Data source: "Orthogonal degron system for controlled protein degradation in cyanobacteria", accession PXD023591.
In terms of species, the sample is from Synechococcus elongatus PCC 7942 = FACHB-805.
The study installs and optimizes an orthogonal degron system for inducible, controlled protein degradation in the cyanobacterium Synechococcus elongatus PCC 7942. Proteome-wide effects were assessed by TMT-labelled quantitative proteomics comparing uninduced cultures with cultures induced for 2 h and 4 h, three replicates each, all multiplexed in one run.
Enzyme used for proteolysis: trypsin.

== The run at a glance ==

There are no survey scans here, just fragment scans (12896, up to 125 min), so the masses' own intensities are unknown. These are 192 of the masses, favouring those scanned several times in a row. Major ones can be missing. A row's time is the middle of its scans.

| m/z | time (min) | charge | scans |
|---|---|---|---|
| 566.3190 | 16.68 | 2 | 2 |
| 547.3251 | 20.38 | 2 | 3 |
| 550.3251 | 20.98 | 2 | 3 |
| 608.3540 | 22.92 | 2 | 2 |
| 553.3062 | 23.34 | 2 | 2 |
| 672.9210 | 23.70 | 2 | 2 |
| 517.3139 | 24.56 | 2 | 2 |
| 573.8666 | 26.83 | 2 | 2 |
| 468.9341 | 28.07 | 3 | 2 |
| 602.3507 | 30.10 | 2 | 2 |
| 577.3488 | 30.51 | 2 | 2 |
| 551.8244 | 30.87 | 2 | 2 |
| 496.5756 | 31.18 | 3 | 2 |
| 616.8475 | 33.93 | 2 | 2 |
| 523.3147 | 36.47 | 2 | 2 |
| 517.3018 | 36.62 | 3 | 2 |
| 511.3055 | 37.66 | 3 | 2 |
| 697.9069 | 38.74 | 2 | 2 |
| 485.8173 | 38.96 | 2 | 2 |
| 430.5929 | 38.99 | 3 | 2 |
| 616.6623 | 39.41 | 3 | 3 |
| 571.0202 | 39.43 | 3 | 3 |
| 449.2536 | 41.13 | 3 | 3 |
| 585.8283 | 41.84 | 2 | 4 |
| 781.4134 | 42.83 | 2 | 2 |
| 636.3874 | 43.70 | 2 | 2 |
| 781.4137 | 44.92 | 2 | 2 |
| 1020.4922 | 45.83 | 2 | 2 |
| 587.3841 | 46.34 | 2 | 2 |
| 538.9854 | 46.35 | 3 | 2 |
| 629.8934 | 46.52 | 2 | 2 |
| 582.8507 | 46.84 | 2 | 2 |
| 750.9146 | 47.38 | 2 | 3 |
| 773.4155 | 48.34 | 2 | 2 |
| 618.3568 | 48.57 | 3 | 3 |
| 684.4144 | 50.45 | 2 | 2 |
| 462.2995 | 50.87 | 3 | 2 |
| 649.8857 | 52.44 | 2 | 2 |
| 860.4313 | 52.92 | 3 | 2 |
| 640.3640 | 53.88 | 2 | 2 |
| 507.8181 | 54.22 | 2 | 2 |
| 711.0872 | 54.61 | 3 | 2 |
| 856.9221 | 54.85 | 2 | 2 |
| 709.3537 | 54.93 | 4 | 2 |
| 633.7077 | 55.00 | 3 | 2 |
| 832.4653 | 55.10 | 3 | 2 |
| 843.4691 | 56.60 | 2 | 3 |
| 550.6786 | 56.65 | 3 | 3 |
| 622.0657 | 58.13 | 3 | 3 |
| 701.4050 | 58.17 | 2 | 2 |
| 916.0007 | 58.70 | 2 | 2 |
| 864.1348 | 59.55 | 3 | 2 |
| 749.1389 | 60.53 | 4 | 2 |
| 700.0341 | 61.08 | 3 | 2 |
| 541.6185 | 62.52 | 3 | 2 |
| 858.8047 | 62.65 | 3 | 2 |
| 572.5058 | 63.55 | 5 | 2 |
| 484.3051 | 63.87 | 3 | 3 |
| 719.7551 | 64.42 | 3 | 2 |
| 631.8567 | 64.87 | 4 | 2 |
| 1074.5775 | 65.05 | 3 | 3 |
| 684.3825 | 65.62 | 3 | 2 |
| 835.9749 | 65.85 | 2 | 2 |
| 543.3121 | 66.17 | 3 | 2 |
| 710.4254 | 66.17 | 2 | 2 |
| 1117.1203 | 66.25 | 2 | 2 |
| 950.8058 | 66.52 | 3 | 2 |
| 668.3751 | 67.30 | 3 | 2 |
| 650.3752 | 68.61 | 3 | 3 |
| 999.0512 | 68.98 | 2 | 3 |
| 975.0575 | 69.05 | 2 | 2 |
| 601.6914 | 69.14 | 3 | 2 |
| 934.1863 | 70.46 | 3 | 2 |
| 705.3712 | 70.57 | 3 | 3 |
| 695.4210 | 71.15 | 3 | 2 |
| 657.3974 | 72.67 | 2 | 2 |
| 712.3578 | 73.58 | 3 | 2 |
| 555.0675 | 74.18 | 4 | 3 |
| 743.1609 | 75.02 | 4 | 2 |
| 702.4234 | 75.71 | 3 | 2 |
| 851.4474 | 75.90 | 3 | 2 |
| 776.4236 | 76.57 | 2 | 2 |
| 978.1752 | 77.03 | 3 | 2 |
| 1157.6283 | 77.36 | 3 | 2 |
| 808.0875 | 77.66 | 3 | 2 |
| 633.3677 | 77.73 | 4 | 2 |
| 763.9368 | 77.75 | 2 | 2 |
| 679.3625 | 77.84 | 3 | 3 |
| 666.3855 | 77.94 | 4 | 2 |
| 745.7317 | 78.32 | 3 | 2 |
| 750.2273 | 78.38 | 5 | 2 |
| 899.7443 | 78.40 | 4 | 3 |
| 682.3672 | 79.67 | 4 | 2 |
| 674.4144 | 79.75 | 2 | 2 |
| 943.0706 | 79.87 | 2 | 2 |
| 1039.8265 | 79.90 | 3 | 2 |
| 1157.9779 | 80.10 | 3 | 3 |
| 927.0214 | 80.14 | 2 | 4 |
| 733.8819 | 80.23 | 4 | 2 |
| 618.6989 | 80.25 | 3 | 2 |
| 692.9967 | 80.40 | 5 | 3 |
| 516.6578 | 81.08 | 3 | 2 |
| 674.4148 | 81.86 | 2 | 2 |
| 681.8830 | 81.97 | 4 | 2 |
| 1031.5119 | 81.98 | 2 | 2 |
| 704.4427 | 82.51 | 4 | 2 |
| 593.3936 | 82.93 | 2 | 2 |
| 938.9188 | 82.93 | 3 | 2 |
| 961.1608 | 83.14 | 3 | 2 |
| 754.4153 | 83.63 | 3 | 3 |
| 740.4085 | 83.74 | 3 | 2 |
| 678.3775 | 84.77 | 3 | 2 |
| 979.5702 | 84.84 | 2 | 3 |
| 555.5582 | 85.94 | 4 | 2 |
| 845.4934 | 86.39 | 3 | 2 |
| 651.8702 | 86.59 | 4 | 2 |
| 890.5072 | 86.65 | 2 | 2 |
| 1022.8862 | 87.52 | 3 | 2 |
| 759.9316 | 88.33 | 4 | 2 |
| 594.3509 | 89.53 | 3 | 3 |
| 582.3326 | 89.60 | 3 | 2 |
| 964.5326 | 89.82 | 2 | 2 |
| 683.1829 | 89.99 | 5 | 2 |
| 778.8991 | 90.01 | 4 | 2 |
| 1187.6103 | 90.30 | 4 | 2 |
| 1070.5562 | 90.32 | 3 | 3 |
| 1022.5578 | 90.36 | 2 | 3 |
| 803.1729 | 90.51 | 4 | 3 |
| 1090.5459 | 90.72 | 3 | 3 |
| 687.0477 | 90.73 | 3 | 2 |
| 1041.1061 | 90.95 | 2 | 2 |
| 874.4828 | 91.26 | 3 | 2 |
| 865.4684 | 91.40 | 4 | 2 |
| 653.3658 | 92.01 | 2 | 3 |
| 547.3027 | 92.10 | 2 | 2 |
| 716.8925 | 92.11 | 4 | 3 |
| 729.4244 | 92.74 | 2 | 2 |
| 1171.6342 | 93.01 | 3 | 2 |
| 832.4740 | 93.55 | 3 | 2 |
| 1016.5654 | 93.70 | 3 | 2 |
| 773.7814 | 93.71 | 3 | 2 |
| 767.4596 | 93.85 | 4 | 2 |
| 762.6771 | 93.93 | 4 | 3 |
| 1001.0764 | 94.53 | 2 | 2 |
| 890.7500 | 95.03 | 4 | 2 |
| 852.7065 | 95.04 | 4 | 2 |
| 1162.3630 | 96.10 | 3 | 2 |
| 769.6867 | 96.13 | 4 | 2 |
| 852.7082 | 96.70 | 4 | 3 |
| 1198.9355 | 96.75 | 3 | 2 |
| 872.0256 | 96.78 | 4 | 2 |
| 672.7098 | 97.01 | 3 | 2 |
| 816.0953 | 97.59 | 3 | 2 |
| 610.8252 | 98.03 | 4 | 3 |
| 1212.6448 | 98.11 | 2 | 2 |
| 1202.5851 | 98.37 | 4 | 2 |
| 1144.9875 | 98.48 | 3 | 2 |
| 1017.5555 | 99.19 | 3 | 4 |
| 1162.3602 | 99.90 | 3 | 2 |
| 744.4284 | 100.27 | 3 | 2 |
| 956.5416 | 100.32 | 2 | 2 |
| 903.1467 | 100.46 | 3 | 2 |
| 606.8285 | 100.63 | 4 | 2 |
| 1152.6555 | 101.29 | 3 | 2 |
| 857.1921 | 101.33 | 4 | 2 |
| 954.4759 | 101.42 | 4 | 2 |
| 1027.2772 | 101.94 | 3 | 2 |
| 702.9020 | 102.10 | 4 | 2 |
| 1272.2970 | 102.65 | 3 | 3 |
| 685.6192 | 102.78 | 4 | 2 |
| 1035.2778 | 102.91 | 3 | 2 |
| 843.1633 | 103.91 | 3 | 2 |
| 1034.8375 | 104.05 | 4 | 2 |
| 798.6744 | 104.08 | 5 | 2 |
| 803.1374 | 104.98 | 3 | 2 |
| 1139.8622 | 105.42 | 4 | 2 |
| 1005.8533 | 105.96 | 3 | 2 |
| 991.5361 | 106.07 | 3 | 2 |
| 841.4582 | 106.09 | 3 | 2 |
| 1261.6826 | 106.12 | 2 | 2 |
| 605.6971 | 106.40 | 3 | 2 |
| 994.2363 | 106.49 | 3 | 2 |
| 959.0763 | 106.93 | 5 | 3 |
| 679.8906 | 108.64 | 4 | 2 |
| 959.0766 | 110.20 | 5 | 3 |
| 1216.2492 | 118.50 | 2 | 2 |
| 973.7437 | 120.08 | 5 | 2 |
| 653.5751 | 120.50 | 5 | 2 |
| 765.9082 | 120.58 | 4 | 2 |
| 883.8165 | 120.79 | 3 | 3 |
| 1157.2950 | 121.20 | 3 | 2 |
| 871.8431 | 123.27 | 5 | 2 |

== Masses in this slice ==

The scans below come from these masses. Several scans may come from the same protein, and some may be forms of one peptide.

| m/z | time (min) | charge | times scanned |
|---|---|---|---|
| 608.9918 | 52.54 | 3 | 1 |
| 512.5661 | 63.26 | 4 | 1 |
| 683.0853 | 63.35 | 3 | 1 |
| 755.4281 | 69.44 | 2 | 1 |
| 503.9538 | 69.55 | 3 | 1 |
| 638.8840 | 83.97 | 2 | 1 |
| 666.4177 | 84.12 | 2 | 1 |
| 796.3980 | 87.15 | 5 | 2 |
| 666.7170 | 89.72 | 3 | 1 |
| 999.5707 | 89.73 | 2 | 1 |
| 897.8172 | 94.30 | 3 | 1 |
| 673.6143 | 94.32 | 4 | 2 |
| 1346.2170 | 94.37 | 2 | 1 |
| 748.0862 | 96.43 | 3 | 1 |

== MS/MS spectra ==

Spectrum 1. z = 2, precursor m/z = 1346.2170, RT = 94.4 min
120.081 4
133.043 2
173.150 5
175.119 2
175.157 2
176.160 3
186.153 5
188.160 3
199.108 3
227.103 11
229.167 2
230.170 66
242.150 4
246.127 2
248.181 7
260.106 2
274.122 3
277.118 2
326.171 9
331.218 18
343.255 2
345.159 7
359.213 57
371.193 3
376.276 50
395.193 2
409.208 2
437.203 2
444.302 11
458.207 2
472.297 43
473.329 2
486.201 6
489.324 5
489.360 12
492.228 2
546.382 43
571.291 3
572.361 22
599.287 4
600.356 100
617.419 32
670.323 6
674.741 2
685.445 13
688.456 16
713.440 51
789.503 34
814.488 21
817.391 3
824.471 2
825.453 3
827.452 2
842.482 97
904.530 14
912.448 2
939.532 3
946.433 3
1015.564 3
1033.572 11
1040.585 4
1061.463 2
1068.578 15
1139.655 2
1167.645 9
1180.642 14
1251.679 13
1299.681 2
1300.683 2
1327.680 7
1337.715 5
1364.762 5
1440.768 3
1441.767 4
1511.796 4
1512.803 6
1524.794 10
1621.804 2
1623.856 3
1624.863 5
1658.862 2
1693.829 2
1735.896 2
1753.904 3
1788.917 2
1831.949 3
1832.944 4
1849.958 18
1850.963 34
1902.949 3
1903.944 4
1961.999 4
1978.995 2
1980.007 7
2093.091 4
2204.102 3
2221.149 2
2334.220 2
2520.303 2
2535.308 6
What each peak is:
m/z 376.276: y1 +K(+229.16)
m/z 489.360: y2 +L
m/z 546.382: y3 +G
m/z 617.419: y4 +A
m/z 688.456: y5 +A
m/z 789.503: y6 +T
m/z 904.530: y7 +D
m/z 1033.572: y8 +E
m/z 1180.642: y9 +F
m/z 1251.679: y10 +A
m/z 1364.762: y11 +L
m/z 1524.794: y12 +C(+57.02)
m/z 1623.856: y13 +V
m/z 1849.958: y15 +PE
m/z 1978.995: y16 +E
m/z 359.213: b1 +(+229.16)-E
m/z 472.297: b2 +L
m/z 600.356: b3 +Q
m/z 713.440: b4 +L
m/z 842.482: b5 +E
m/z 939.532: b6 +P
m/z 1068.578: b7 +E
m/z 1167.645: b8 +V
m/z 1327.680: b9 +C(+57.02)
m/z 1440.768: b10 +L
m/z 1511.796: b11 +A
m/z 1658.862: b12 +F
m/z 1902.949: b14 +ED
m/z 1015.564: y8-H2O
m/z 1831.949: y15-H2O
m/z 1832.944: y15-NH3
m/z 824.471: b5-H2O
m/z 825.453: b5-NH3
m/z 331.218: a1
m/z 444.302: a2
m/z 572.361: a3
m/z 685.445: a4
m/z 814.488: a5
m/z 1040.585: a7
m/z 1139.655: a8
m/z 1299.681: a9
m/z 1337.715: parent-NH3++
m/z 199.108: internal-EP-CO
m/z 227.103: internal-EP
m/z 242.150: internal-LQ
m/z 246.127: internal-C(+57.02)L-CO
m/z 260.106: internal-VC(+57.02)
m/z 274.122: internal-C(+57.02)L
m/z 277.118: internal-FE
m/z 326.171: internal-PEV
m/z 345.159: internal-C(+57.02)LA
m/z 371.193: internal-QLE
m/z 486.201: internal-PEVC(+57.02)
m/z 492.228: internal-C(+57.02)LAF
m/z 599.287: internal-PEVC(+57.02)L
m/z 670.323: internal-PEVC(+57.02)LA
m/z 120.081: immonium F
m/z 133.043: immonium C(cam)
m/z 230.170: intact tag
m/z 1300.683: a9 isotope
m/z 1441.767: b10 isotope
m/z 1512.803: b11 isotope
m/z 1624.863: y13 isotope
m/z 1850.963: y15 isotope
m/z 1903.944: b14 isotope
Leading candidate: (+229.16)-ELQLEPEVC(+57.02)LAFEDTAAGLK(+229.16)
Estimated confidence: 0.99

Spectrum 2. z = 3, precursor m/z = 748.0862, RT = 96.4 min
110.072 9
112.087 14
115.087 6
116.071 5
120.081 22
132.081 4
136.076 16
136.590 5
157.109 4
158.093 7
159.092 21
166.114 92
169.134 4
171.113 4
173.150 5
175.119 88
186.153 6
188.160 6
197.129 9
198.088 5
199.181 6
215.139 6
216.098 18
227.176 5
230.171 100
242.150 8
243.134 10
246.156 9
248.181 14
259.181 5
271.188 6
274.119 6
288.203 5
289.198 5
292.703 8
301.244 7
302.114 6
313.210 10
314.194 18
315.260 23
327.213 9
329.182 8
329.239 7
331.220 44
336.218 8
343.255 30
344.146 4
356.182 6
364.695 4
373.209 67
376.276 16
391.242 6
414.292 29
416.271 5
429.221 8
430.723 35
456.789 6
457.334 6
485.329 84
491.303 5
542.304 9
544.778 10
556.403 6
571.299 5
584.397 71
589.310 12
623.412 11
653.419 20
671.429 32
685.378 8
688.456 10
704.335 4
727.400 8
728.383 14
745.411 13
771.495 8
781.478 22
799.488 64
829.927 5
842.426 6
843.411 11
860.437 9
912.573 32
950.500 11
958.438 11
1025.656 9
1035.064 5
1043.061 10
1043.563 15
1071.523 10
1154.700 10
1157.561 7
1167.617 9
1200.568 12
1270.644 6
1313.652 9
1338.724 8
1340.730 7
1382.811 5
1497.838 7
What each peak is:
m/z 175.119: y1 +R
m/z 331.220: y2 +R
m/z 166.114: y2++
m/z 745.411: y5 +WLD
m/z 373.209: y5++
m/z 860.437: y6 +D
m/z 430.723: y6++
m/z 544.778: y8++ +LD
m/z 829.927: y13++
m/z 950.500: y16++ +AAV
m/z 343.255: b1 +(+229.16)-I
m/z 414.292: b2 +A
m/z 485.329: b3 +A
m/z 584.397: b4 +V
m/z 671.429: b5 +S
m/z 799.488: b6 +Q
m/z 912.573: b7 +L
m/z 1025.656: b8 +L
m/z 1154.700: b9 +E
m/z 1382.811: b11 +LD
m/z 1497.838: b12 +D
m/z 157.109: y1-H2O
m/z 158.093: y1-NH3
m/z 313.210: y2-H2O
m/z 314.194: y2-NH3
m/z 429.221: y3-NH3
m/z 542.304: y4-NH3
m/z 727.400: y5-H2O
m/z 728.383: y5-NH3
m/z 364.695: y5-NH3++
m/z 842.426: y6-H2O
m/z 843.411: y6-NH3
m/z 958.438: y7-NH3
m/z 1071.523: y8-NH3
m/z 1200.568: y9-NH3
m/z 1313.652: y10-NH3
m/z 653.419: b5-H2O
m/z 781.478: b6-H2O
m/z 315.260: a1
m/z 457.334: a3
m/z 556.403: a4
m/z 771.495: a6
m/z 171.113: internal-AV
m/z 198.088: internal-SQ-H2O
m/z 199.181: internal-LL-CO
m/z 215.139: internal-LE-CO
m/z 216.098: internal-SQ
m/z 227.176: internal-LL
m/z 242.150: internal-QL
m/z 243.134: internal-LE
m/z 274.119: internal-DW-CO
m/z 302.114: internal-DW
m/z 329.182: internal-SQL
m/z 344.146: internal-LDD
m/z 571.299: internal-WLDR
m/z 112.087: immonium R-NH3
m/z 159.092: immonium W
m/z 230.171: intact tag
Leading candidate: (+229.16)-IAAVSQLLELDDWLDRR
Estimated confidence: 0.99

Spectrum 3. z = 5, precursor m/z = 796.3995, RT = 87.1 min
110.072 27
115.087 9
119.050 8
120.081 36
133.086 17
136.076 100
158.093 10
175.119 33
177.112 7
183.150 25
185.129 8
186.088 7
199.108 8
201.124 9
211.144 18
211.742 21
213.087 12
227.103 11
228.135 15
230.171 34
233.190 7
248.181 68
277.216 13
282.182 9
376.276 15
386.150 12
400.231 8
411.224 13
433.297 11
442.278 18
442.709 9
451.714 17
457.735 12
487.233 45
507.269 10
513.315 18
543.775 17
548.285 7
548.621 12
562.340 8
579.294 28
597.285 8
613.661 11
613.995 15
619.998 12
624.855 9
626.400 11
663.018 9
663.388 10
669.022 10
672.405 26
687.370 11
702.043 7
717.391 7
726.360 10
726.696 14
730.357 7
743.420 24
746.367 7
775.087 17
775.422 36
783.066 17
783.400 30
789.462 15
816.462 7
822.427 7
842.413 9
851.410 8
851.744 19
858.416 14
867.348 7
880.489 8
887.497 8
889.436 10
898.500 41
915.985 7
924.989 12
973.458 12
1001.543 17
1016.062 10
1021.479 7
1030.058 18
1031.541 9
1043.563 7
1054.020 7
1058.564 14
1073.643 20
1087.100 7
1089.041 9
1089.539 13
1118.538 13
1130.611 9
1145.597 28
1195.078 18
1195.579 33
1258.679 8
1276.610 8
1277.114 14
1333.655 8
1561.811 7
What each peak is:
m/z 175.119: y1 +R
m/z 442.278: y4 +PAV
m/z 513.315: y5 +A
m/z 626.400: y6 +L
m/z 789.462: y7 +Y
m/z 1001.543: y9 +PD
m/z 1058.564: y10 +G
m/z 1145.597: y11 +S
m/z 1258.679: y12 +I
m/z 597.285: b3 +(+229.16)-DHD
m/z 451.714: b6++ +FTG
m/z 973.458: b7 +A
m/z 487.233: b7++
m/z 543.775: b8++ +I
m/z 579.294: b9++ +A
m/z 1054.020: b18++
m/z 1118.538: b19++ +E
m/z 158.093: y1-NH3
m/z 442.709: b6-H2O++
m/z 228.135: internal-GLG
m/z 282.182: internal-LAP
m/z 386.150: internal-PC(+57.02)Q
m/z 110.072: immonium H
m/z 120.081: immonium F
m/z 136.076: immonium Y
m/z 230.171: intact tag
Leading candidate: (+229.16)-DHDFTGAIAVLDGLGHEEEPC(+57.02)QVISGPDYLAPAVR
Estimated confidence: 0.99

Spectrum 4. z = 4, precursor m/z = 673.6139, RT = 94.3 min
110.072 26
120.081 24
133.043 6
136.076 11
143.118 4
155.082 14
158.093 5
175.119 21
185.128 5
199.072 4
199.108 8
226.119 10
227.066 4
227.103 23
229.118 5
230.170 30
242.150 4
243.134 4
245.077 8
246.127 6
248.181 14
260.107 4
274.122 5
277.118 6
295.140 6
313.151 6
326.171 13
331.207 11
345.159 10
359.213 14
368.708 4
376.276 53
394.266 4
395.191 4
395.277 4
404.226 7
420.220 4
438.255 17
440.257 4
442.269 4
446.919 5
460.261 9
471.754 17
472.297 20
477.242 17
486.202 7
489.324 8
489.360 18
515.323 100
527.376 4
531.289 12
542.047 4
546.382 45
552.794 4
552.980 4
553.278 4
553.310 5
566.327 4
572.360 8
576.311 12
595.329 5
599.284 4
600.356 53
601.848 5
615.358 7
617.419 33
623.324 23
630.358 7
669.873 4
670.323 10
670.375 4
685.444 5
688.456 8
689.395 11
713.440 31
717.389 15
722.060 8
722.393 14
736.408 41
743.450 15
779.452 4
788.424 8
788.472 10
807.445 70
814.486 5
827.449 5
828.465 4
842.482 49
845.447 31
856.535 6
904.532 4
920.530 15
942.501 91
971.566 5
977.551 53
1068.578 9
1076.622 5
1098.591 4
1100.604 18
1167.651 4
The same neutral mass as scan 1, in a different charge state and at about the same time. Recurring here: that scan's b7, b8, y1, y2, y3, y4, y5 and y7.
What each peak is:
m/z 376.276: y1 +K(+229.16)
m/z 489.360: y2 +L
m/z 546.382: y3 +G
m/z 617.419: y4 +A
m/z 688.456: y5 +A
m/z 904.532: y7 +DT
m/z 359.213: b1 +(+229.16)-E
m/z 472.297: b2 +L
m/z 600.356: b3 +Q
m/z 713.440: b4 +L
m/z 842.482: b5 +E
m/z 1068.578: b7 +PE
m/z 1167.651: b8 +V
m/z 572.360: a3
m/z 685.444: a4
m/z 814.486: a5
m/z 242.150: internal-AGL
m/z 326.171: internal-PEV
m/z 345.159: internal-C(+57.02)LA
m/z 486.202: internal-PEVC(+57.02)
m/z 599.284: internal-PEVC(+57.02)L
m/z 670.323: internal-PEVC(+57.02)LA
m/z 120.081: immonium F
m/z 133.043: immonium C(cam)
m/z 230.170: intact tag
Leading candidate: (+229.16)-ELQLEPEVC(+57.02)LAFEDTAAGLK(+229.16)
Estimated confidence: 0.99
Apparently also in the isolation window: (+229.16)-ETYLALGVPGASVAEGVR, 3+, precursor 673.38. Ions: y1 175.119, y3 331.207, b2 460.261, y5 531.289, b3 623.324, y6 630.358, y7 717.389, b4 736.408, y8 788.424, b5 807.445, y9 845.447, b6 920.530, y10 942.501, b7 977.551, b8 1076.622, y12 1098.591

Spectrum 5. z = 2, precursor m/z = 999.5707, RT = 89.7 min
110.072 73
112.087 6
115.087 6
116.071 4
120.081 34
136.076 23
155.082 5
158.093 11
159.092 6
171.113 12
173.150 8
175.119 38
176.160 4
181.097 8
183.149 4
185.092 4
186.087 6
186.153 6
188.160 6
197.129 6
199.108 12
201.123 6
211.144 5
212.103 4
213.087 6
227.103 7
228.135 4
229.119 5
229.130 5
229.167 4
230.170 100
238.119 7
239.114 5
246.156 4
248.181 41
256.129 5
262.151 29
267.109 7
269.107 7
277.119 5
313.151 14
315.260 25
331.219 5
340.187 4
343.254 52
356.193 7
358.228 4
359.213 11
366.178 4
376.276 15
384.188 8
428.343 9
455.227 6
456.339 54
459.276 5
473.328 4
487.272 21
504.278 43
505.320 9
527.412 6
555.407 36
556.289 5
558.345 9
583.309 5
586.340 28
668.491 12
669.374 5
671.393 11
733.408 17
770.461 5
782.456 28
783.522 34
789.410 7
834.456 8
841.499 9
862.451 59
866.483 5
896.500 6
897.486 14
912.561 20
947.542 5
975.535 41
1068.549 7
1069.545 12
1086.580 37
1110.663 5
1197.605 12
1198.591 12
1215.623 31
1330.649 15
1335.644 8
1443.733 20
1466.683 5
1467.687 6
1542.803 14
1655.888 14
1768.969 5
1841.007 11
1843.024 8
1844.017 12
What each peak is:
m/z 175.119: y1 +R
m/z 262.151: y2 +S
m/z 504.278: y4 +IE
m/z 789.410: y7 +GLD
m/z 1086.580: y10 +PTV
m/z 1215.623: y11 +E
m/z 1330.649: y12 +D
m/z 1443.733: y13 +L
m/z 1542.803: y14 +V
m/z 1655.888: y15 +L
m/z 343.254: b1 +(+229.16)-L
m/z 456.339: b2 +L
m/z 555.407: b3 +V
m/z 668.491: b4 +L
m/z 783.522: b5 +D
m/z 912.561: b6 +E
m/z 1110.663: b8 +PT
m/z 158.093: y1-NH3
m/z 1069.545: y10-NH3
m/z 1197.605: y11-H2O
m/z 1198.591: y11-NH3
m/z 315.260: a1
m/z 428.343: a2
m/z 527.412: a3
m/z 583.309: internal-PTVGLD
m/z 112.087: immonium R-NH3
m/z 230.170: intact tag
Leading candidate: (+229.16)-LLVLDEPTVGLDIESR
Estimated confidence: 0.99

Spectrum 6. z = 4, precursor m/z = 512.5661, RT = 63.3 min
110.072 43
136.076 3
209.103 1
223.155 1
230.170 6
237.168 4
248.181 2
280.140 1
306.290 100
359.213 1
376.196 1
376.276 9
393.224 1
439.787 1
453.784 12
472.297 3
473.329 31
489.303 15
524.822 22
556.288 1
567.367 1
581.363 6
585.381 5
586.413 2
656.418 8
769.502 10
What each peak is:
m/z 376.276: y1 +K(+229.16)
m/z 473.329: y2 +P
m/z 237.168: y2++
m/z 586.413: y3 +L
m/z 359.213: b1 +(+229.16)-E
m/z 472.297: b2 +L
m/z 585.381: b3 +L
m/z 656.418: b4 +A
m/z 769.502: b5 +L
m/z 453.784: b6++ +H
m/z 489.303: b7++ +A
m/z 524.822: b8++ +A
m/z 581.363: b9++ +L
m/z 567.367: b3-H2O
m/z 209.103: internal-HA
m/z 280.140: internal-HAA
m/z 393.224: internal-ALHA
m/z 110.072: immonium H
m/z 136.076: immonium Y
m/z 230.170: intact tag
Leading candidate: (+229.16)-ELLALHAALYHLPK(+229.16)
Estimated confidence: 0.99

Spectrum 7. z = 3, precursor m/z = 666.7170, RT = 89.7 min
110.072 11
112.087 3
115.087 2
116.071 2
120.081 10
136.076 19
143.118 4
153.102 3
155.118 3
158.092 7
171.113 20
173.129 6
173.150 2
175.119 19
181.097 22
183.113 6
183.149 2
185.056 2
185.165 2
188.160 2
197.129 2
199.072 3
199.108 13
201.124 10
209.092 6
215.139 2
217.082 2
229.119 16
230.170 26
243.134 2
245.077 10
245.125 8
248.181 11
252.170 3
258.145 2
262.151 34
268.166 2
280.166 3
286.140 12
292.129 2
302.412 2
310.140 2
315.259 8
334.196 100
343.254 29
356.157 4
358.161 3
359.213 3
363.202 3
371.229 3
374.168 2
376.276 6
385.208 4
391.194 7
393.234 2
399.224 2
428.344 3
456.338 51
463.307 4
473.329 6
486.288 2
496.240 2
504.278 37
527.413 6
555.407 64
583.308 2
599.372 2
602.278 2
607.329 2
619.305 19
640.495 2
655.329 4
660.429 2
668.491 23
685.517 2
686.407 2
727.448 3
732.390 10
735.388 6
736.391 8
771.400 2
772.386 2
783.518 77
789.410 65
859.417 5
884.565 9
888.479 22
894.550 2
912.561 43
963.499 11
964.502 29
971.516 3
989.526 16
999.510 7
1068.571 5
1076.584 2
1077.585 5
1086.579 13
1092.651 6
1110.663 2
Same neutral mass as scan 5, at another charge and at about the same time. Shared peaks include scan 5's b5, b6, b8, y1, y2, y4, y7 and y10.
What each peak is:
m/z 175.119: y1 +R
m/z 262.151: y2 +S
m/z 391.194: y3 +E
m/z 504.278: y4 +I
m/z 619.305: y5 +D
m/z 732.390: y6 +L
m/z 789.410: y7 +G
m/z 888.479: y8 +V
m/z 989.526: y9 +T
m/z 1086.579: y10 +P
m/z 343.254: b1 +(+229.16)-L
m/z 456.338: b2 +L
m/z 555.407: b3 +V
m/z 668.491: b4 +L
m/z 783.518: b5 +D
m/z 912.561: b6 +E
m/z 1110.663: b8 +PT
m/z 158.092: y1-NH3
m/z 245.125: y2-NH3
m/z 374.168: y3-NH3
m/z 602.278: y5-NH3
m/z 771.400: y7-H2O
m/z 772.386: y7-NH3
m/z 971.516: y9-H2O
m/z 1068.571: y10-H2O
m/z 894.550: b6-H2O
m/z 1092.651: b8-H2O
m/z 315.259: a1
m/z 428.344: a2
m/z 527.413: a3
m/z 640.495: a4
m/z 884.565: a6
m/z 143.118: internal-GL-CO
m/z 171.113: internal-GL
m/z 173.129: internal-TV-CO
m/z 181.097: internal-PT-H2O
m/z 183.113: internal-TV-H2O
m/z 199.072: internal-ES-H2O
m/z 199.108: internal-PT
m/z 201.124: internal-TV
m/z 215.139: internal-IE-CO
m/z 217.082: internal-ES
m/z 229.119: internal-LD
m/z 243.134: internal-IE
m/z 245.077: internal-DE
m/z 258.145: internal-TVG
m/z 286.140: internal-GLD
m/z 358.161: internal-LDE
m/z 371.229: internal-TVGL
m/z 385.208: internal-VGLD
m/z 399.224: internal-GLDI
m/z 583.308: internal-PTVGLD
m/z 112.087: immonium R-NH3
m/z 230.170: intact tag
Leading candidate: (+229.16)-LLVLDEPTVGLDIESR
Estimated confidence: 0.99

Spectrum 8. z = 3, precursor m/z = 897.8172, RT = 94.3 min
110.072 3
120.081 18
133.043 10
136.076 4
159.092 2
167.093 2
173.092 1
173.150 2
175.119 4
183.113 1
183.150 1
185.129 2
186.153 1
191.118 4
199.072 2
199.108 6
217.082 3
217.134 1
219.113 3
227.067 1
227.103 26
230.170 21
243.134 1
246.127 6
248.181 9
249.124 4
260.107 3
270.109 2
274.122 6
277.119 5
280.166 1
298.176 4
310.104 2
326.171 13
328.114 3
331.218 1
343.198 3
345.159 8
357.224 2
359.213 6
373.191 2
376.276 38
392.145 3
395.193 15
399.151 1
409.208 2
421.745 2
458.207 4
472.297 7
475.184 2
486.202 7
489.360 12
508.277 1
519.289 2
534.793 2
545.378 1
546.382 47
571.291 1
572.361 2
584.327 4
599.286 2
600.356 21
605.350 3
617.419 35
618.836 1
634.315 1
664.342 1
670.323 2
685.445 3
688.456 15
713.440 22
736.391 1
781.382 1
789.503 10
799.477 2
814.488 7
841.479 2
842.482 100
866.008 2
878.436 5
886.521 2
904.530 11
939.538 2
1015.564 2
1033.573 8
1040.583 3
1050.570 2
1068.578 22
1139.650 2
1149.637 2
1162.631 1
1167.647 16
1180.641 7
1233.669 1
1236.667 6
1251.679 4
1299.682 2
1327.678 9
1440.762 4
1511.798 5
The same neutral mass as scan 4, at another charge and at about the same time. Shared peaks include scan 4's b7, b8, y1, y2, y3, y4, y5 and y7.
What each peak is:
m/z 376.276: y1 +K(+229.16)
m/z 489.360: y2 +L
m/z 546.382: y3 +G
m/z 617.419: y4 +A
m/z 688.456: y5 +A
m/z 789.503: y6 +T
m/z 904.530: y7 +D
m/z 1033.573: y8 +E
m/z 1180.641: y9 +F
m/z 1251.679: y10 +A
m/z 359.213: b1 +(+229.16)-E
m/z 472.297: b2 +L
m/z 600.356: b3 +Q
m/z 713.440: b4 +L
m/z 842.482: b5 +E
m/z 939.538: b6 +P
m/z 1068.578: b7 +E
m/z 1167.647: b8 +V
m/z 1327.678: b9 +C(+57.02)
m/z 1440.762: b10 +L
m/z 1511.798: b11 +A
m/z 886.521: y7-H2O
m/z 1015.564: y8-H2O
m/z 1162.631: y9-H2O
m/z 1233.669: y10-H2O
m/z 1050.570: b7-H2O
m/z 1149.637: b8-H2O
m/z 331.218: a1
m/z 572.361: a3
m/z 685.445: a4
m/z 814.488: a5
m/z 1040.583: a7
m/z 1139.650: a8
m/z 1299.682: a9
m/z 173.092: internal-TA
m/z 185.129: internal-LA
m/z 191.118: internal-AF-CO
m/z 199.072: internal-DT-H2O
m/z 199.108: internal-EP-CO
m/z 217.082: internal-DT
m/z 219.113: internal-AF
m/z 227.103: internal-EP
m/z 243.134: internal-LE
m/z 246.127: internal-C(+57.02)L-CO
m/z 249.124: internal-FE-CO
m/z 260.107: internal-VC(+57.02)
m/z 274.122: internal-C(+57.02)L
m/z 277.119: internal-FE
m/z 326.171: internal-PEV
m/z 345.159: internal-C(+57.02)LA
m/z 373.191: internal-VC(+57.02)L
m/z 392.145: internal-FED
m/z 486.202: internal-PEVC(+57.02)
m/z 599.286: internal-PEVC(+57.02)L
m/z 670.323: internal-PEVC(+57.02)LA
m/z 120.081: immonium F
m/z 133.043: immonium C(cam)
m/z 230.170: intact tag
Leading candidate: (+229.16)-ELQLEPEVC(+57.02)LAFEDTAAGLK(+229.16)
Estimated confidence: 0.99

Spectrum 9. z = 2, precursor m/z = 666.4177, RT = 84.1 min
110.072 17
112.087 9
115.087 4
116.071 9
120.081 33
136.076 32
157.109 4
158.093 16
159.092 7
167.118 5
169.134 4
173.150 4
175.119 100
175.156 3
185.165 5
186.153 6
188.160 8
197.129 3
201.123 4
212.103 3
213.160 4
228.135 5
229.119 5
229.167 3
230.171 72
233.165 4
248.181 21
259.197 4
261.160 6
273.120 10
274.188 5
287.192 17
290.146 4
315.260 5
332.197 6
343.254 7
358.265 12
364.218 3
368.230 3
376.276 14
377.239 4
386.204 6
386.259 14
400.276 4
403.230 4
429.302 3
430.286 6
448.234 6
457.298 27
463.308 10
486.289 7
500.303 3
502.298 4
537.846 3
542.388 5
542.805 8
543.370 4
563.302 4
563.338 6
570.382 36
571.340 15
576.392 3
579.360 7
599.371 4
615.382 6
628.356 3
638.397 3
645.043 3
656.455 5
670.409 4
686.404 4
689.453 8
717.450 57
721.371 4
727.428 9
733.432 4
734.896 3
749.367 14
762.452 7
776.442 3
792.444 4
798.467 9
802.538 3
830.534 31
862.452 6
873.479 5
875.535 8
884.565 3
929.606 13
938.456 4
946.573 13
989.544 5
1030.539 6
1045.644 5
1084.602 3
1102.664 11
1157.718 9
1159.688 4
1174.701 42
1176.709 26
What each peak is:
m/z 175.119: y1 +R
m/z 290.146: y2 +D
m/z 403.230: y3 +L
m/z 502.298: y4 +V
m/z 615.382: y5 +I
m/z 762.452: y6 +F
m/z 875.535: y7 +L
m/z 946.573: y8 +A
m/z 1045.644: y9 +V
m/z 287.192: b1 +(+229.16)-G
m/z 386.259: b2 +V
m/z 457.298: b3 +A
m/z 570.382: b4 +L
m/z 717.450: b5 +F
m/z 830.534: b6 +I
m/z 929.606: b7 +V
m/z 1157.718: b9 +LD
m/z 157.109: y1-H2O
m/z 158.093: y1-NH3
m/z 273.120: y2-NH3
m/z 386.204: y3-NH3
m/z 259.197: a1
m/z 358.265: a2
m/z 429.302: a3
m/z 542.388: a4
m/z 689.453: a5
m/z 802.538: a6
m/z 185.165: internal-IV-CO
m/z 201.123: internal-LD-CO
m/z 213.160: internal-IV
m/z 229.119: internal-LD
m/z 233.165: internal-LF-CO
m/z 261.160: internal-LF
m/z 332.197: internal-ALF
m/z 112.087: immonium R-NH3
m/z 120.081: immonium F
m/z 230.171: intact tag
Leading candidate: (+229.16)-GVALFIVLDR
Estimated confidence: 0.99

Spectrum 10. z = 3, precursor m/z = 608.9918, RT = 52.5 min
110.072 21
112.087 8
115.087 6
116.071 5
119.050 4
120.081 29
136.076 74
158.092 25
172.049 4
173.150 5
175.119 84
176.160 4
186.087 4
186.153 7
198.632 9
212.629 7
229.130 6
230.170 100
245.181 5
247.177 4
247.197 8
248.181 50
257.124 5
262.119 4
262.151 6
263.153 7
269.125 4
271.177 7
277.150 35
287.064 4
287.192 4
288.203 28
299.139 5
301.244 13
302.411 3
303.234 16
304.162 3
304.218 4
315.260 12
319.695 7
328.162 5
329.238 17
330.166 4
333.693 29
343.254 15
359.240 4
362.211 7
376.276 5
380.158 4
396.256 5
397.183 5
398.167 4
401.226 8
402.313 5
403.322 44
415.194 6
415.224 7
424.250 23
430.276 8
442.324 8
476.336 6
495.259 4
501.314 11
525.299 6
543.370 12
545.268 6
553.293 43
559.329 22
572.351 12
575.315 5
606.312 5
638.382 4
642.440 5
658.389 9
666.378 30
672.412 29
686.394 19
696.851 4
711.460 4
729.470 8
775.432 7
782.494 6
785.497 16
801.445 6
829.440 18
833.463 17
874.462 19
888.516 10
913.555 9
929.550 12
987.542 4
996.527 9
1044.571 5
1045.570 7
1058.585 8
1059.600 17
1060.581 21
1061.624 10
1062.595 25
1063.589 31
What each peak is:
m/z 175.119: y1 +R
m/z 359.240: y3 +IA
m/z 430.276: y4 +A
m/z 501.314: y5 +A
m/z 572.351: y6 +A
m/z 686.394: y7 +N
m/z 833.463: y8 +F
m/z 996.527: y9 +Y
m/z 287.192: b1 +(+229.16)-G
m/z 424.250: b2 +H
m/z 212.629: b2++
m/z 553.293: b3 +E
m/z 277.150: b3++
m/z 666.378: b4 +L
m/z 333.693: b4++
m/z 829.440: b5 +Y
m/z 415.224: b5++
m/z 158.092: y1-NH3
m/z 229.130: y2-NH3
m/z 396.256: a2
m/z 525.299: a3
m/z 638.382: a4
m/z 801.445: a5
m/z 257.124: internal-NAA
m/z 328.162: internal-NAAA
m/z 110.072: immonium H
m/z 112.087: immonium R-NH3
m/z 120.081: immonium F
m/z 136.076: immonium Y
m/z 230.170: intact tag
Leading candidate: (+229.16)-GHELYYFNAAAIAR
Estimated confidence: 0.99
Apparently also in the isolation window: (+229.16)-VITVSAELR, 2+, precursor 608.88. Ions: y2 288.203, b2 442.324, b3 543.370, y5 575.315, b4 642.440, b5 729.470, y7 775.432, y8 888.516, b7 929.550

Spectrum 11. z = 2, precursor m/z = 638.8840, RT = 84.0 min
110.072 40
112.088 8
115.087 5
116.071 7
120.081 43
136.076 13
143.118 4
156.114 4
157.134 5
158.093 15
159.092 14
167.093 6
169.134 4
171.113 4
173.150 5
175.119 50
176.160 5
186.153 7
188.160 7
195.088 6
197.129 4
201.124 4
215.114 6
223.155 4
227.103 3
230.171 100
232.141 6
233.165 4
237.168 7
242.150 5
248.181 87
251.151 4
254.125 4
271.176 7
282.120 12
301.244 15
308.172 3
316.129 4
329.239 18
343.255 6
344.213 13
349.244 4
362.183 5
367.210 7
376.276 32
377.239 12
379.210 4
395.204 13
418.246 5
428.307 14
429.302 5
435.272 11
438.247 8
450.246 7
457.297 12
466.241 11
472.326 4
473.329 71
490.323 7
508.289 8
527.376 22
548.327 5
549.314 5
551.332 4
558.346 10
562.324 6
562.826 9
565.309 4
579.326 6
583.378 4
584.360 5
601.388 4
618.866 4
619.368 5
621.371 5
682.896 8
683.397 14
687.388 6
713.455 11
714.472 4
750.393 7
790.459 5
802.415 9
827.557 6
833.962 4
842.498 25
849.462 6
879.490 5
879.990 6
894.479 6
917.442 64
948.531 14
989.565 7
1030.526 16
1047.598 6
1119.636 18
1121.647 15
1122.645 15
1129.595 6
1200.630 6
What each peak is:
m/z 175.119: y1 +R
m/z 435.272: y3 +FL
m/z 750.393: y5 +WE
m/z 849.462: y6 +V
m/z 948.531: y7 +V
m/z 329.239: b1 +(+229.16)-V
m/z 428.307: b2 +V
m/z 527.376: b3 +V
m/z 713.455: b4 +W
m/z 842.498: b5 +E
m/z 989.565: b6 +F
m/z 158.093: y1-NH3
m/z 271.176: y2-NH3
m/z 418.246: y3-NH3
m/z 301.244: a1
m/z 112.088: immonium R-NH3
m/z 120.081: immonium F
m/z 159.092: immonium W
m/z 230.171: intact tag
Leading candidate: (+229.16)-VVVWEFLR
Estimated confidence: 0.99

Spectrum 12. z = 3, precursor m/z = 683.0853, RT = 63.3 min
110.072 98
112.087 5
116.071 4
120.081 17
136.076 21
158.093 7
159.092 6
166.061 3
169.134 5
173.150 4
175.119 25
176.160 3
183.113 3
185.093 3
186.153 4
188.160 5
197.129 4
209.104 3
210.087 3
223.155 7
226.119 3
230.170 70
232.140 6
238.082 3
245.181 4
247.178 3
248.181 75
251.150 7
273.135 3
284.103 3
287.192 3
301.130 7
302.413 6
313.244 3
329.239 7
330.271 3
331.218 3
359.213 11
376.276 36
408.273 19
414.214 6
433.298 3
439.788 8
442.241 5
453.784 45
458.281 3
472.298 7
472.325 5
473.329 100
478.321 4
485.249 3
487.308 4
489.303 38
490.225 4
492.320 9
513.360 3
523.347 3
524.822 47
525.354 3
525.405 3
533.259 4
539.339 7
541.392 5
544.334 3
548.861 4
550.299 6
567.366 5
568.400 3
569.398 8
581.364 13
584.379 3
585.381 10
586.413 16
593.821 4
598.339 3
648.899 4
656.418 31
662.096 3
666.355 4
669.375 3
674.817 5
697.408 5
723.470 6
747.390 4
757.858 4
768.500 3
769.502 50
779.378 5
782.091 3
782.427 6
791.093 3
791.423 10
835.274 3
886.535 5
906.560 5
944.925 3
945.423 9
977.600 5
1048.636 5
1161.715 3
The same neutral mass as scan 6, in a different charge state and at about the same time. Shared peaks include scan 6's b5, b6++, b7++, b8++, b9++, y1, y2 and y3.
What each peak is:
m/z 376.276: y1 +K(+229.16)
m/z 473.329: y2 +P
m/z 586.413: y3 +L
m/z 723.470: y4 +H
m/z 886.535: y5 +Y
m/z 359.213: b1 +(+229.16)-E
m/z 472.298: b2 +L
m/z 585.381: b3 +L
m/z 656.418: b4 +A
m/z 769.502: b5 +L
m/z 906.560: b6 +H
m/z 453.784: b6++
m/z 977.600: b7 +A
m/z 489.303: b7++
m/z 1048.636: b8 +A
m/z 524.822: b8++
m/z 1161.715: b9 +L
m/z 581.364: b9++
m/z 568.400: y3-H2O
m/z 567.366: b3-H2O
m/z 331.218: a1
m/z 209.104: internal-HA
m/z 223.155: internal-LH-CO
m/z 251.150: internal-LH
m/z 273.135: internal-YH-CO
m/z 301.130: internal-YH
m/z 414.214: internal-LYH
m/z 485.249: internal-ALYH
m/z 110.072: immonium H
m/z 136.076: immonium Y
m/z 230.170: intact tag
Leading candidate: (+229.16)-ELLALHAALYHLPK(+229.16)
Estimated confidence: 0.99

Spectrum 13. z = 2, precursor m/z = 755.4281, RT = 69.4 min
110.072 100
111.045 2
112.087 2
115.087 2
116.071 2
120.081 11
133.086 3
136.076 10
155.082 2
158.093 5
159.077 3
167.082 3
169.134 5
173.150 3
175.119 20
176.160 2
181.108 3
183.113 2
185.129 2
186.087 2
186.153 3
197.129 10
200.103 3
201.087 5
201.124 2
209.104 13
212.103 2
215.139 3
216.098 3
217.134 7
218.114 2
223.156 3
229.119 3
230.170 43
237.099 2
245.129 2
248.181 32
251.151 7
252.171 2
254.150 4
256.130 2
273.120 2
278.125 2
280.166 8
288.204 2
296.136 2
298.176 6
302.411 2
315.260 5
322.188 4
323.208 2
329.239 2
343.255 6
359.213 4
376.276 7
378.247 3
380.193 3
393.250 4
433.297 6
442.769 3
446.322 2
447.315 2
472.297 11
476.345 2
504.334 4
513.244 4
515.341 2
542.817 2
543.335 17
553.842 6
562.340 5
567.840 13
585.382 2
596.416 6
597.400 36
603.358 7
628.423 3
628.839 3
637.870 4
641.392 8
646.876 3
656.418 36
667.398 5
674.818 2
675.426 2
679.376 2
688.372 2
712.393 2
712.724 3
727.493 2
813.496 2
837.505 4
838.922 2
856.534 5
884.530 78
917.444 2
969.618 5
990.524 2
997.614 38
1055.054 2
What each peak is:
m/z 218.114: y2 +QA
m/z 513.244: y5 +HAS
m/z 343.255: b1 +(+229.16)-L
m/z 472.297: b2 +E
m/z 543.335: b3 +A
m/z 656.418: b4 +L
m/z 884.530: b6 +VE
m/z 997.614: b7 +L
m/z 567.840: b8++ +H
m/z 603.358: b9++ +A
m/z 646.876: b10++ +S
m/z 200.103: y2-H2O
m/z 201.087: y2-NH3
m/z 637.870: b10-H2O++
m/z 315.260: a1
m/z 515.341: a3
m/z 628.423: a4
m/z 856.534: a6
m/z 969.618: a7
m/z 159.077: internal-AS
m/z 181.108: internal-HA-CO
m/z 185.129: internal-AL
m/z 201.124: internal-VE-CO
m/z 209.104: internal-HA
m/z 216.098: internal-SQ
m/z 223.156: internal-LH-CO
m/z 229.119: internal-VE
m/z 251.151: internal-LH
m/z 278.125: internal-HAS-H2O
m/z 296.136: internal-HAS
m/z 322.188: internal-LHA
m/z 380.193: internal-ELH
m/z 110.072: immonium H
m/z 230.170: intact tag
Leading candidate: (+229.16)-LEALVELHASQA
Estimated confidence: 0.99

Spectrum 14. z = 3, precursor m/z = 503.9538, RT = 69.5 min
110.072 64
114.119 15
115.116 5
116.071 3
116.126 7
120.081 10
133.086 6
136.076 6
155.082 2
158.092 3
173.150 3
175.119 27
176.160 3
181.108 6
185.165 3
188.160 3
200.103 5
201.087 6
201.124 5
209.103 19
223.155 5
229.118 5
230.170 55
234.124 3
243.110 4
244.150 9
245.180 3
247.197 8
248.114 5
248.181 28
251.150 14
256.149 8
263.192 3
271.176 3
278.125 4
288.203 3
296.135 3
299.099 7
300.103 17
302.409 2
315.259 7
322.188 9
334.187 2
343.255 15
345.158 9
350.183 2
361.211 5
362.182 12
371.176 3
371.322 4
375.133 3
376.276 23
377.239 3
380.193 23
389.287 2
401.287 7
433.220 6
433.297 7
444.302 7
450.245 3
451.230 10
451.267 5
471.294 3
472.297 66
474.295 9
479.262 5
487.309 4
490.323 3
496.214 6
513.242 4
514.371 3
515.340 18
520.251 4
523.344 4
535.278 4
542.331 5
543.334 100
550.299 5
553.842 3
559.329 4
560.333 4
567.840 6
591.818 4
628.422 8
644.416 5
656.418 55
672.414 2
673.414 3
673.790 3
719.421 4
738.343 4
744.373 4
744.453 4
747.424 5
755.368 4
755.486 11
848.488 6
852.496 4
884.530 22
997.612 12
The same neutral mass as scan 13, in a different charge state and at about the same time. The peaks in common include that scan's b1, b2, b3, b4, b6, b7, b8++ and y5.
What each peak is:
m/z 513.242: y5
m/z 755.368: y7 +EL
m/z 343.255: b1 +(+229.16)-L
m/z 472.297: b2 +E
m/z 543.334: b3 +A
m/z 656.418: b4 +L
m/z 755.486: b5 +V
m/z 884.530: b6 +E
m/z 997.612: b7 +L
m/z 567.840: b8++ +H
m/z 200.103: y2-H2O
m/z 201.087: y2-NH3
m/z 496.214: y5-NH3
m/z 738.343: y7-NH3
m/z 315.259: a1
m/z 444.302: a2
m/z 515.340: a3
m/z 628.422: a4
m/z 181.108: internal-HA-CO
m/z 201.124: internal-VE-CO
m/z 209.103: internal-HA
m/z 223.155: internal-LH-CO
m/z 229.118: internal-VE
m/z 251.150: internal-LH
m/z 278.125: internal-HAS-H2O
m/z 296.135: internal-HAS
m/z 322.188: internal-LHA
m/z 362.182: internal-ELH-H2O
m/z 380.193: internal-ELH
m/z 451.230: internal-ELHA
m/z 479.262: internal-VELH
m/z 110.072: immonium H
m/z 230.170: intact tag
Leading candidate: (+229.16)-LEALVELHASQA
Estimated confidence: 0.99

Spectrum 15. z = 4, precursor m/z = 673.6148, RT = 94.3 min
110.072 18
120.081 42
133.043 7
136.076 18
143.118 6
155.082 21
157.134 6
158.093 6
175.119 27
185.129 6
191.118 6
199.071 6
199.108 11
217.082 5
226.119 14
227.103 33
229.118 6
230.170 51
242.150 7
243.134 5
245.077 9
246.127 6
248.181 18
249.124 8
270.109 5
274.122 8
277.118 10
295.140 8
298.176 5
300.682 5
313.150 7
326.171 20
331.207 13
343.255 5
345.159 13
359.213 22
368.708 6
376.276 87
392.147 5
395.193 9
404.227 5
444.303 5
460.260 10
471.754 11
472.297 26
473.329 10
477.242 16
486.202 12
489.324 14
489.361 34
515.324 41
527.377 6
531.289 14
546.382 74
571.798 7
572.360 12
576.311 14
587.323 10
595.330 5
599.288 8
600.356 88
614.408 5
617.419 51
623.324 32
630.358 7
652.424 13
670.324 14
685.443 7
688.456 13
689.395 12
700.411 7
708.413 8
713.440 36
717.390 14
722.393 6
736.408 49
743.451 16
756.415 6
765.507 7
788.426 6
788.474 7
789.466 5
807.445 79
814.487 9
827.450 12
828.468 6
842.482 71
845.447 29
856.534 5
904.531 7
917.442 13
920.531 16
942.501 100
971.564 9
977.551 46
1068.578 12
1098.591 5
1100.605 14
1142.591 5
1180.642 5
Same neutral mass as scan 8, in a different charge state and at about the same time. Recurring here: that scan's b7, y1, y2, y3, y4, y5, y7 and y9.
What each peak is:
m/z 376.276: y1 +K(+229.16)
m/z 489.361: y2 +L
m/z 546.382: y3 +G
m/z 617.419: y4 +A
m/z 688.456: y5 +A
m/z 904.531: y7 +DT
m/z 1180.642: y9 +FE
m/z 359.213: b1 +(+229.16)-E
m/z 472.297: b2 +L
m/z 600.356: b3 +Q
m/z 713.440: b4 +L
m/z 842.482: b5 +E
m/z 1068.578: b7 +PE
m/z 444.303: a2
m/z 572.360: a3
m/z 685.443: a4
m/z 814.487: a5
m/z 242.150: internal-AGL
m/z 326.171: internal-PEV
m/z 345.159: internal-C(+57.02)LA
m/z 392.147: internal-FED
m/z 486.202: internal-PEVC(+57.02)
m/z 599.288: internal-PEVC(+57.02)L
m/z 670.324: internal-PEVC(+57.02)LA
m/z 120.081: immonium F
m/z 133.043: immonium C(cam)
m/z 230.170: intact tag
Leading candidate: (+229.16)-ELQLEPEVC(+57.02)LAFEDTAAGLK(+229.16)
Estimated confidence: 0.99
Apparently also in the isolation window: (+229.16)-ETYLALGVPGASVAEGVR, 3+, precursor 673.38. Ions: y1 175.119, y3 331.207, b2 460.260, y5 531.289, b3 623.324, y6 630.358, y7 717.390, b4 736.408, y8 788.426, b5 807.445, y9 845.447, b6 920.531, y10 942.501, b7 977.551, y12 1098.591

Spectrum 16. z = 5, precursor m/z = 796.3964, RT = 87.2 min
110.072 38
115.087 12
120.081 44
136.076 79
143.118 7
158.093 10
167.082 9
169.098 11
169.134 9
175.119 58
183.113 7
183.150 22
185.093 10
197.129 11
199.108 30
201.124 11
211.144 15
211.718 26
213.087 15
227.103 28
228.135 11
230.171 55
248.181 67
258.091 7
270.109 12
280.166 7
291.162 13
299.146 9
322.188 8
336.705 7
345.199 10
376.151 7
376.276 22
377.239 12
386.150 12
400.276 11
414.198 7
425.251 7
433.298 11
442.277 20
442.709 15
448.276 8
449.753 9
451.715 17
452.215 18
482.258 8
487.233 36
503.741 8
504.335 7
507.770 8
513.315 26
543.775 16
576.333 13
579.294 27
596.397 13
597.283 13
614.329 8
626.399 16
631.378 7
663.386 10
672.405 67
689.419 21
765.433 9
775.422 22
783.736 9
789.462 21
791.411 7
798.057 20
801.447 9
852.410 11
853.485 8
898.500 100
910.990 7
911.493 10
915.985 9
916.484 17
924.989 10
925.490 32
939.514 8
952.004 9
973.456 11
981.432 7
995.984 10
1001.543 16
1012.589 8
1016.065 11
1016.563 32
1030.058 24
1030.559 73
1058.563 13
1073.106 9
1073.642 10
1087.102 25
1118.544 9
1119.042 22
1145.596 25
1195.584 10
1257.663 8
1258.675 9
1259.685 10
The same precursor as scan 3 and at about the same time. Shared peaks include scan 3's y4, y5, y6, y7, y9, y10, y11 and y12.
What each peak is:
m/z 175.119: y1 +R
m/z 442.277: y4 +PAV
m/z 513.315: y5 +A
m/z 626.399: y6 +L
m/z 789.462: y7 +Y
m/z 1001.543: y9 +PD
m/z 1058.563: y10 +G
m/z 1145.596: y11 +S
m/z 1258.675: y12 +I
m/z 345.199: b1 +(+229.16)-D
m/z 482.258: b2 +H
m/z 597.283: b3 +D
m/z 299.146: b3++
m/z 451.715: b6++ +FTG
m/z 973.456: b7 +A
m/z 487.233: b7++
m/z 543.775: b8++ +I
m/z 579.294: b9++ +A
m/z 1118.544: b19++
m/z 158.093: y1-NH3
m/z 425.251: y4-NH3
m/z 414.198: b5-H2O++
m/z 442.709: b6-H2O++
m/z 228.135: internal-GLG
m/z 270.109: internal-GPD
m/z 376.151: internal-PDY
m/z 386.150: internal-PC(+57.02)Q
m/z 110.072: immonium H
m/z 120.081: immonium F
m/z 136.076: immonium Y
m/z 230.171: intact tag
m/z 452.215: b6++ isotope
m/z 1119.042: b19++ isotope
m/z 1259.685: y12 isotope
Leading candidate: (+229.16)-DHDFTGAIAVLDGLGHEEEPC(+57.02)QVISGPDYLAPAVR
Estimated confidence: 0.99

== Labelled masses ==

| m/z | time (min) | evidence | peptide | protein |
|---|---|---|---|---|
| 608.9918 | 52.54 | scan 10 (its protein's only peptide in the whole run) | (+229.16)-GHELYYFNAAAIAR | Uncharacterized protein (Q31NJ1) (rests on one peptide) |
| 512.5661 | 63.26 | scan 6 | (+229.16)-ELLALHAALYHLPK(+229.16) | ATPase (Q31L91) |
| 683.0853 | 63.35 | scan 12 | (+229.16)-ELLALHAALYHLPK(+229.16) | ATPase (Q31L91) |
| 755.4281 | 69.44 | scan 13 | (+229.16)-LEALVELHASQA | HAD-superfamily hydrolase subfamily IA, variant 3 (Q31M04) |
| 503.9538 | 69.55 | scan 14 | (+229.16)-LEALVELHASQA | HAD-superfamily hydrolase subfamily IA, variant 3 (Q31M04) |
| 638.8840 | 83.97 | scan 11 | (+229.16)-VVVWEFLR | ATPase (Q31L91) |
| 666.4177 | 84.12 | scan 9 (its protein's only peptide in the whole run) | (+229.16)-GVALFIVLDR | Uncharacterized protein (Q31L74) (rests on one peptide) |
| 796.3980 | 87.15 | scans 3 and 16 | (+229.16)-DHDFTGAIAVLDGLGHEEEPC(+57.02)QVISGPDYLAPAVR | HAD-superfamily hydrolase subfamily IA, variant 3 (Q31M04) |
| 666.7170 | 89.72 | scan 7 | (+229.16)-LLVLDEPTVGLDIESR | ATPase (Q31L91) |
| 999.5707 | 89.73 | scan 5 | (+229.16)-LLVLDEPTVGLDIESR | ATPase (Q31L91) |
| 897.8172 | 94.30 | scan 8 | (+229.16)-ELQLEPEVC(+57.02)LAFEDTAAGLK(+229.16) | HAD-superfamily hydrolase subfamily IA, variant 3 (Q31M04) |
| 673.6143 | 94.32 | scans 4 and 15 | (+229.16)-ELQLEPEVC(+57.02)LAFEDTAAGLK(+229.16) | HAD-superfamily hydrolase subfamily IA, variant 3 (Q31M04) |
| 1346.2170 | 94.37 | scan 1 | (+229.16)-ELQLEPEVC(+57.02)LAFEDTAAGLK(+229.16) | HAD-superfamily hydrolase subfamily IA, variant 3 (Q31M04) |
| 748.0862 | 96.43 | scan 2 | (+229.16)-IAAVSQLLELDDWLDRR | ATPase (Q31L91) |

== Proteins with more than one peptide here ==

- Scans 1, 3, 4, 8, 13, 14, 15 and 16: 3 peptides of HAD-superfamily hydrolase subfamily IA, variant 3 (Synpcc7942_1885, Q31M04). These scans cover residues 171-190 and 209-255 of its 255 residues.
- Scans 2, 5, 6, 7, 11 and 12: 4 peptides of ATPase (Synpcc7942_2148, Q31L91). These scans cover residues 96-109, 116-132 and 156-179 of its 340 residues.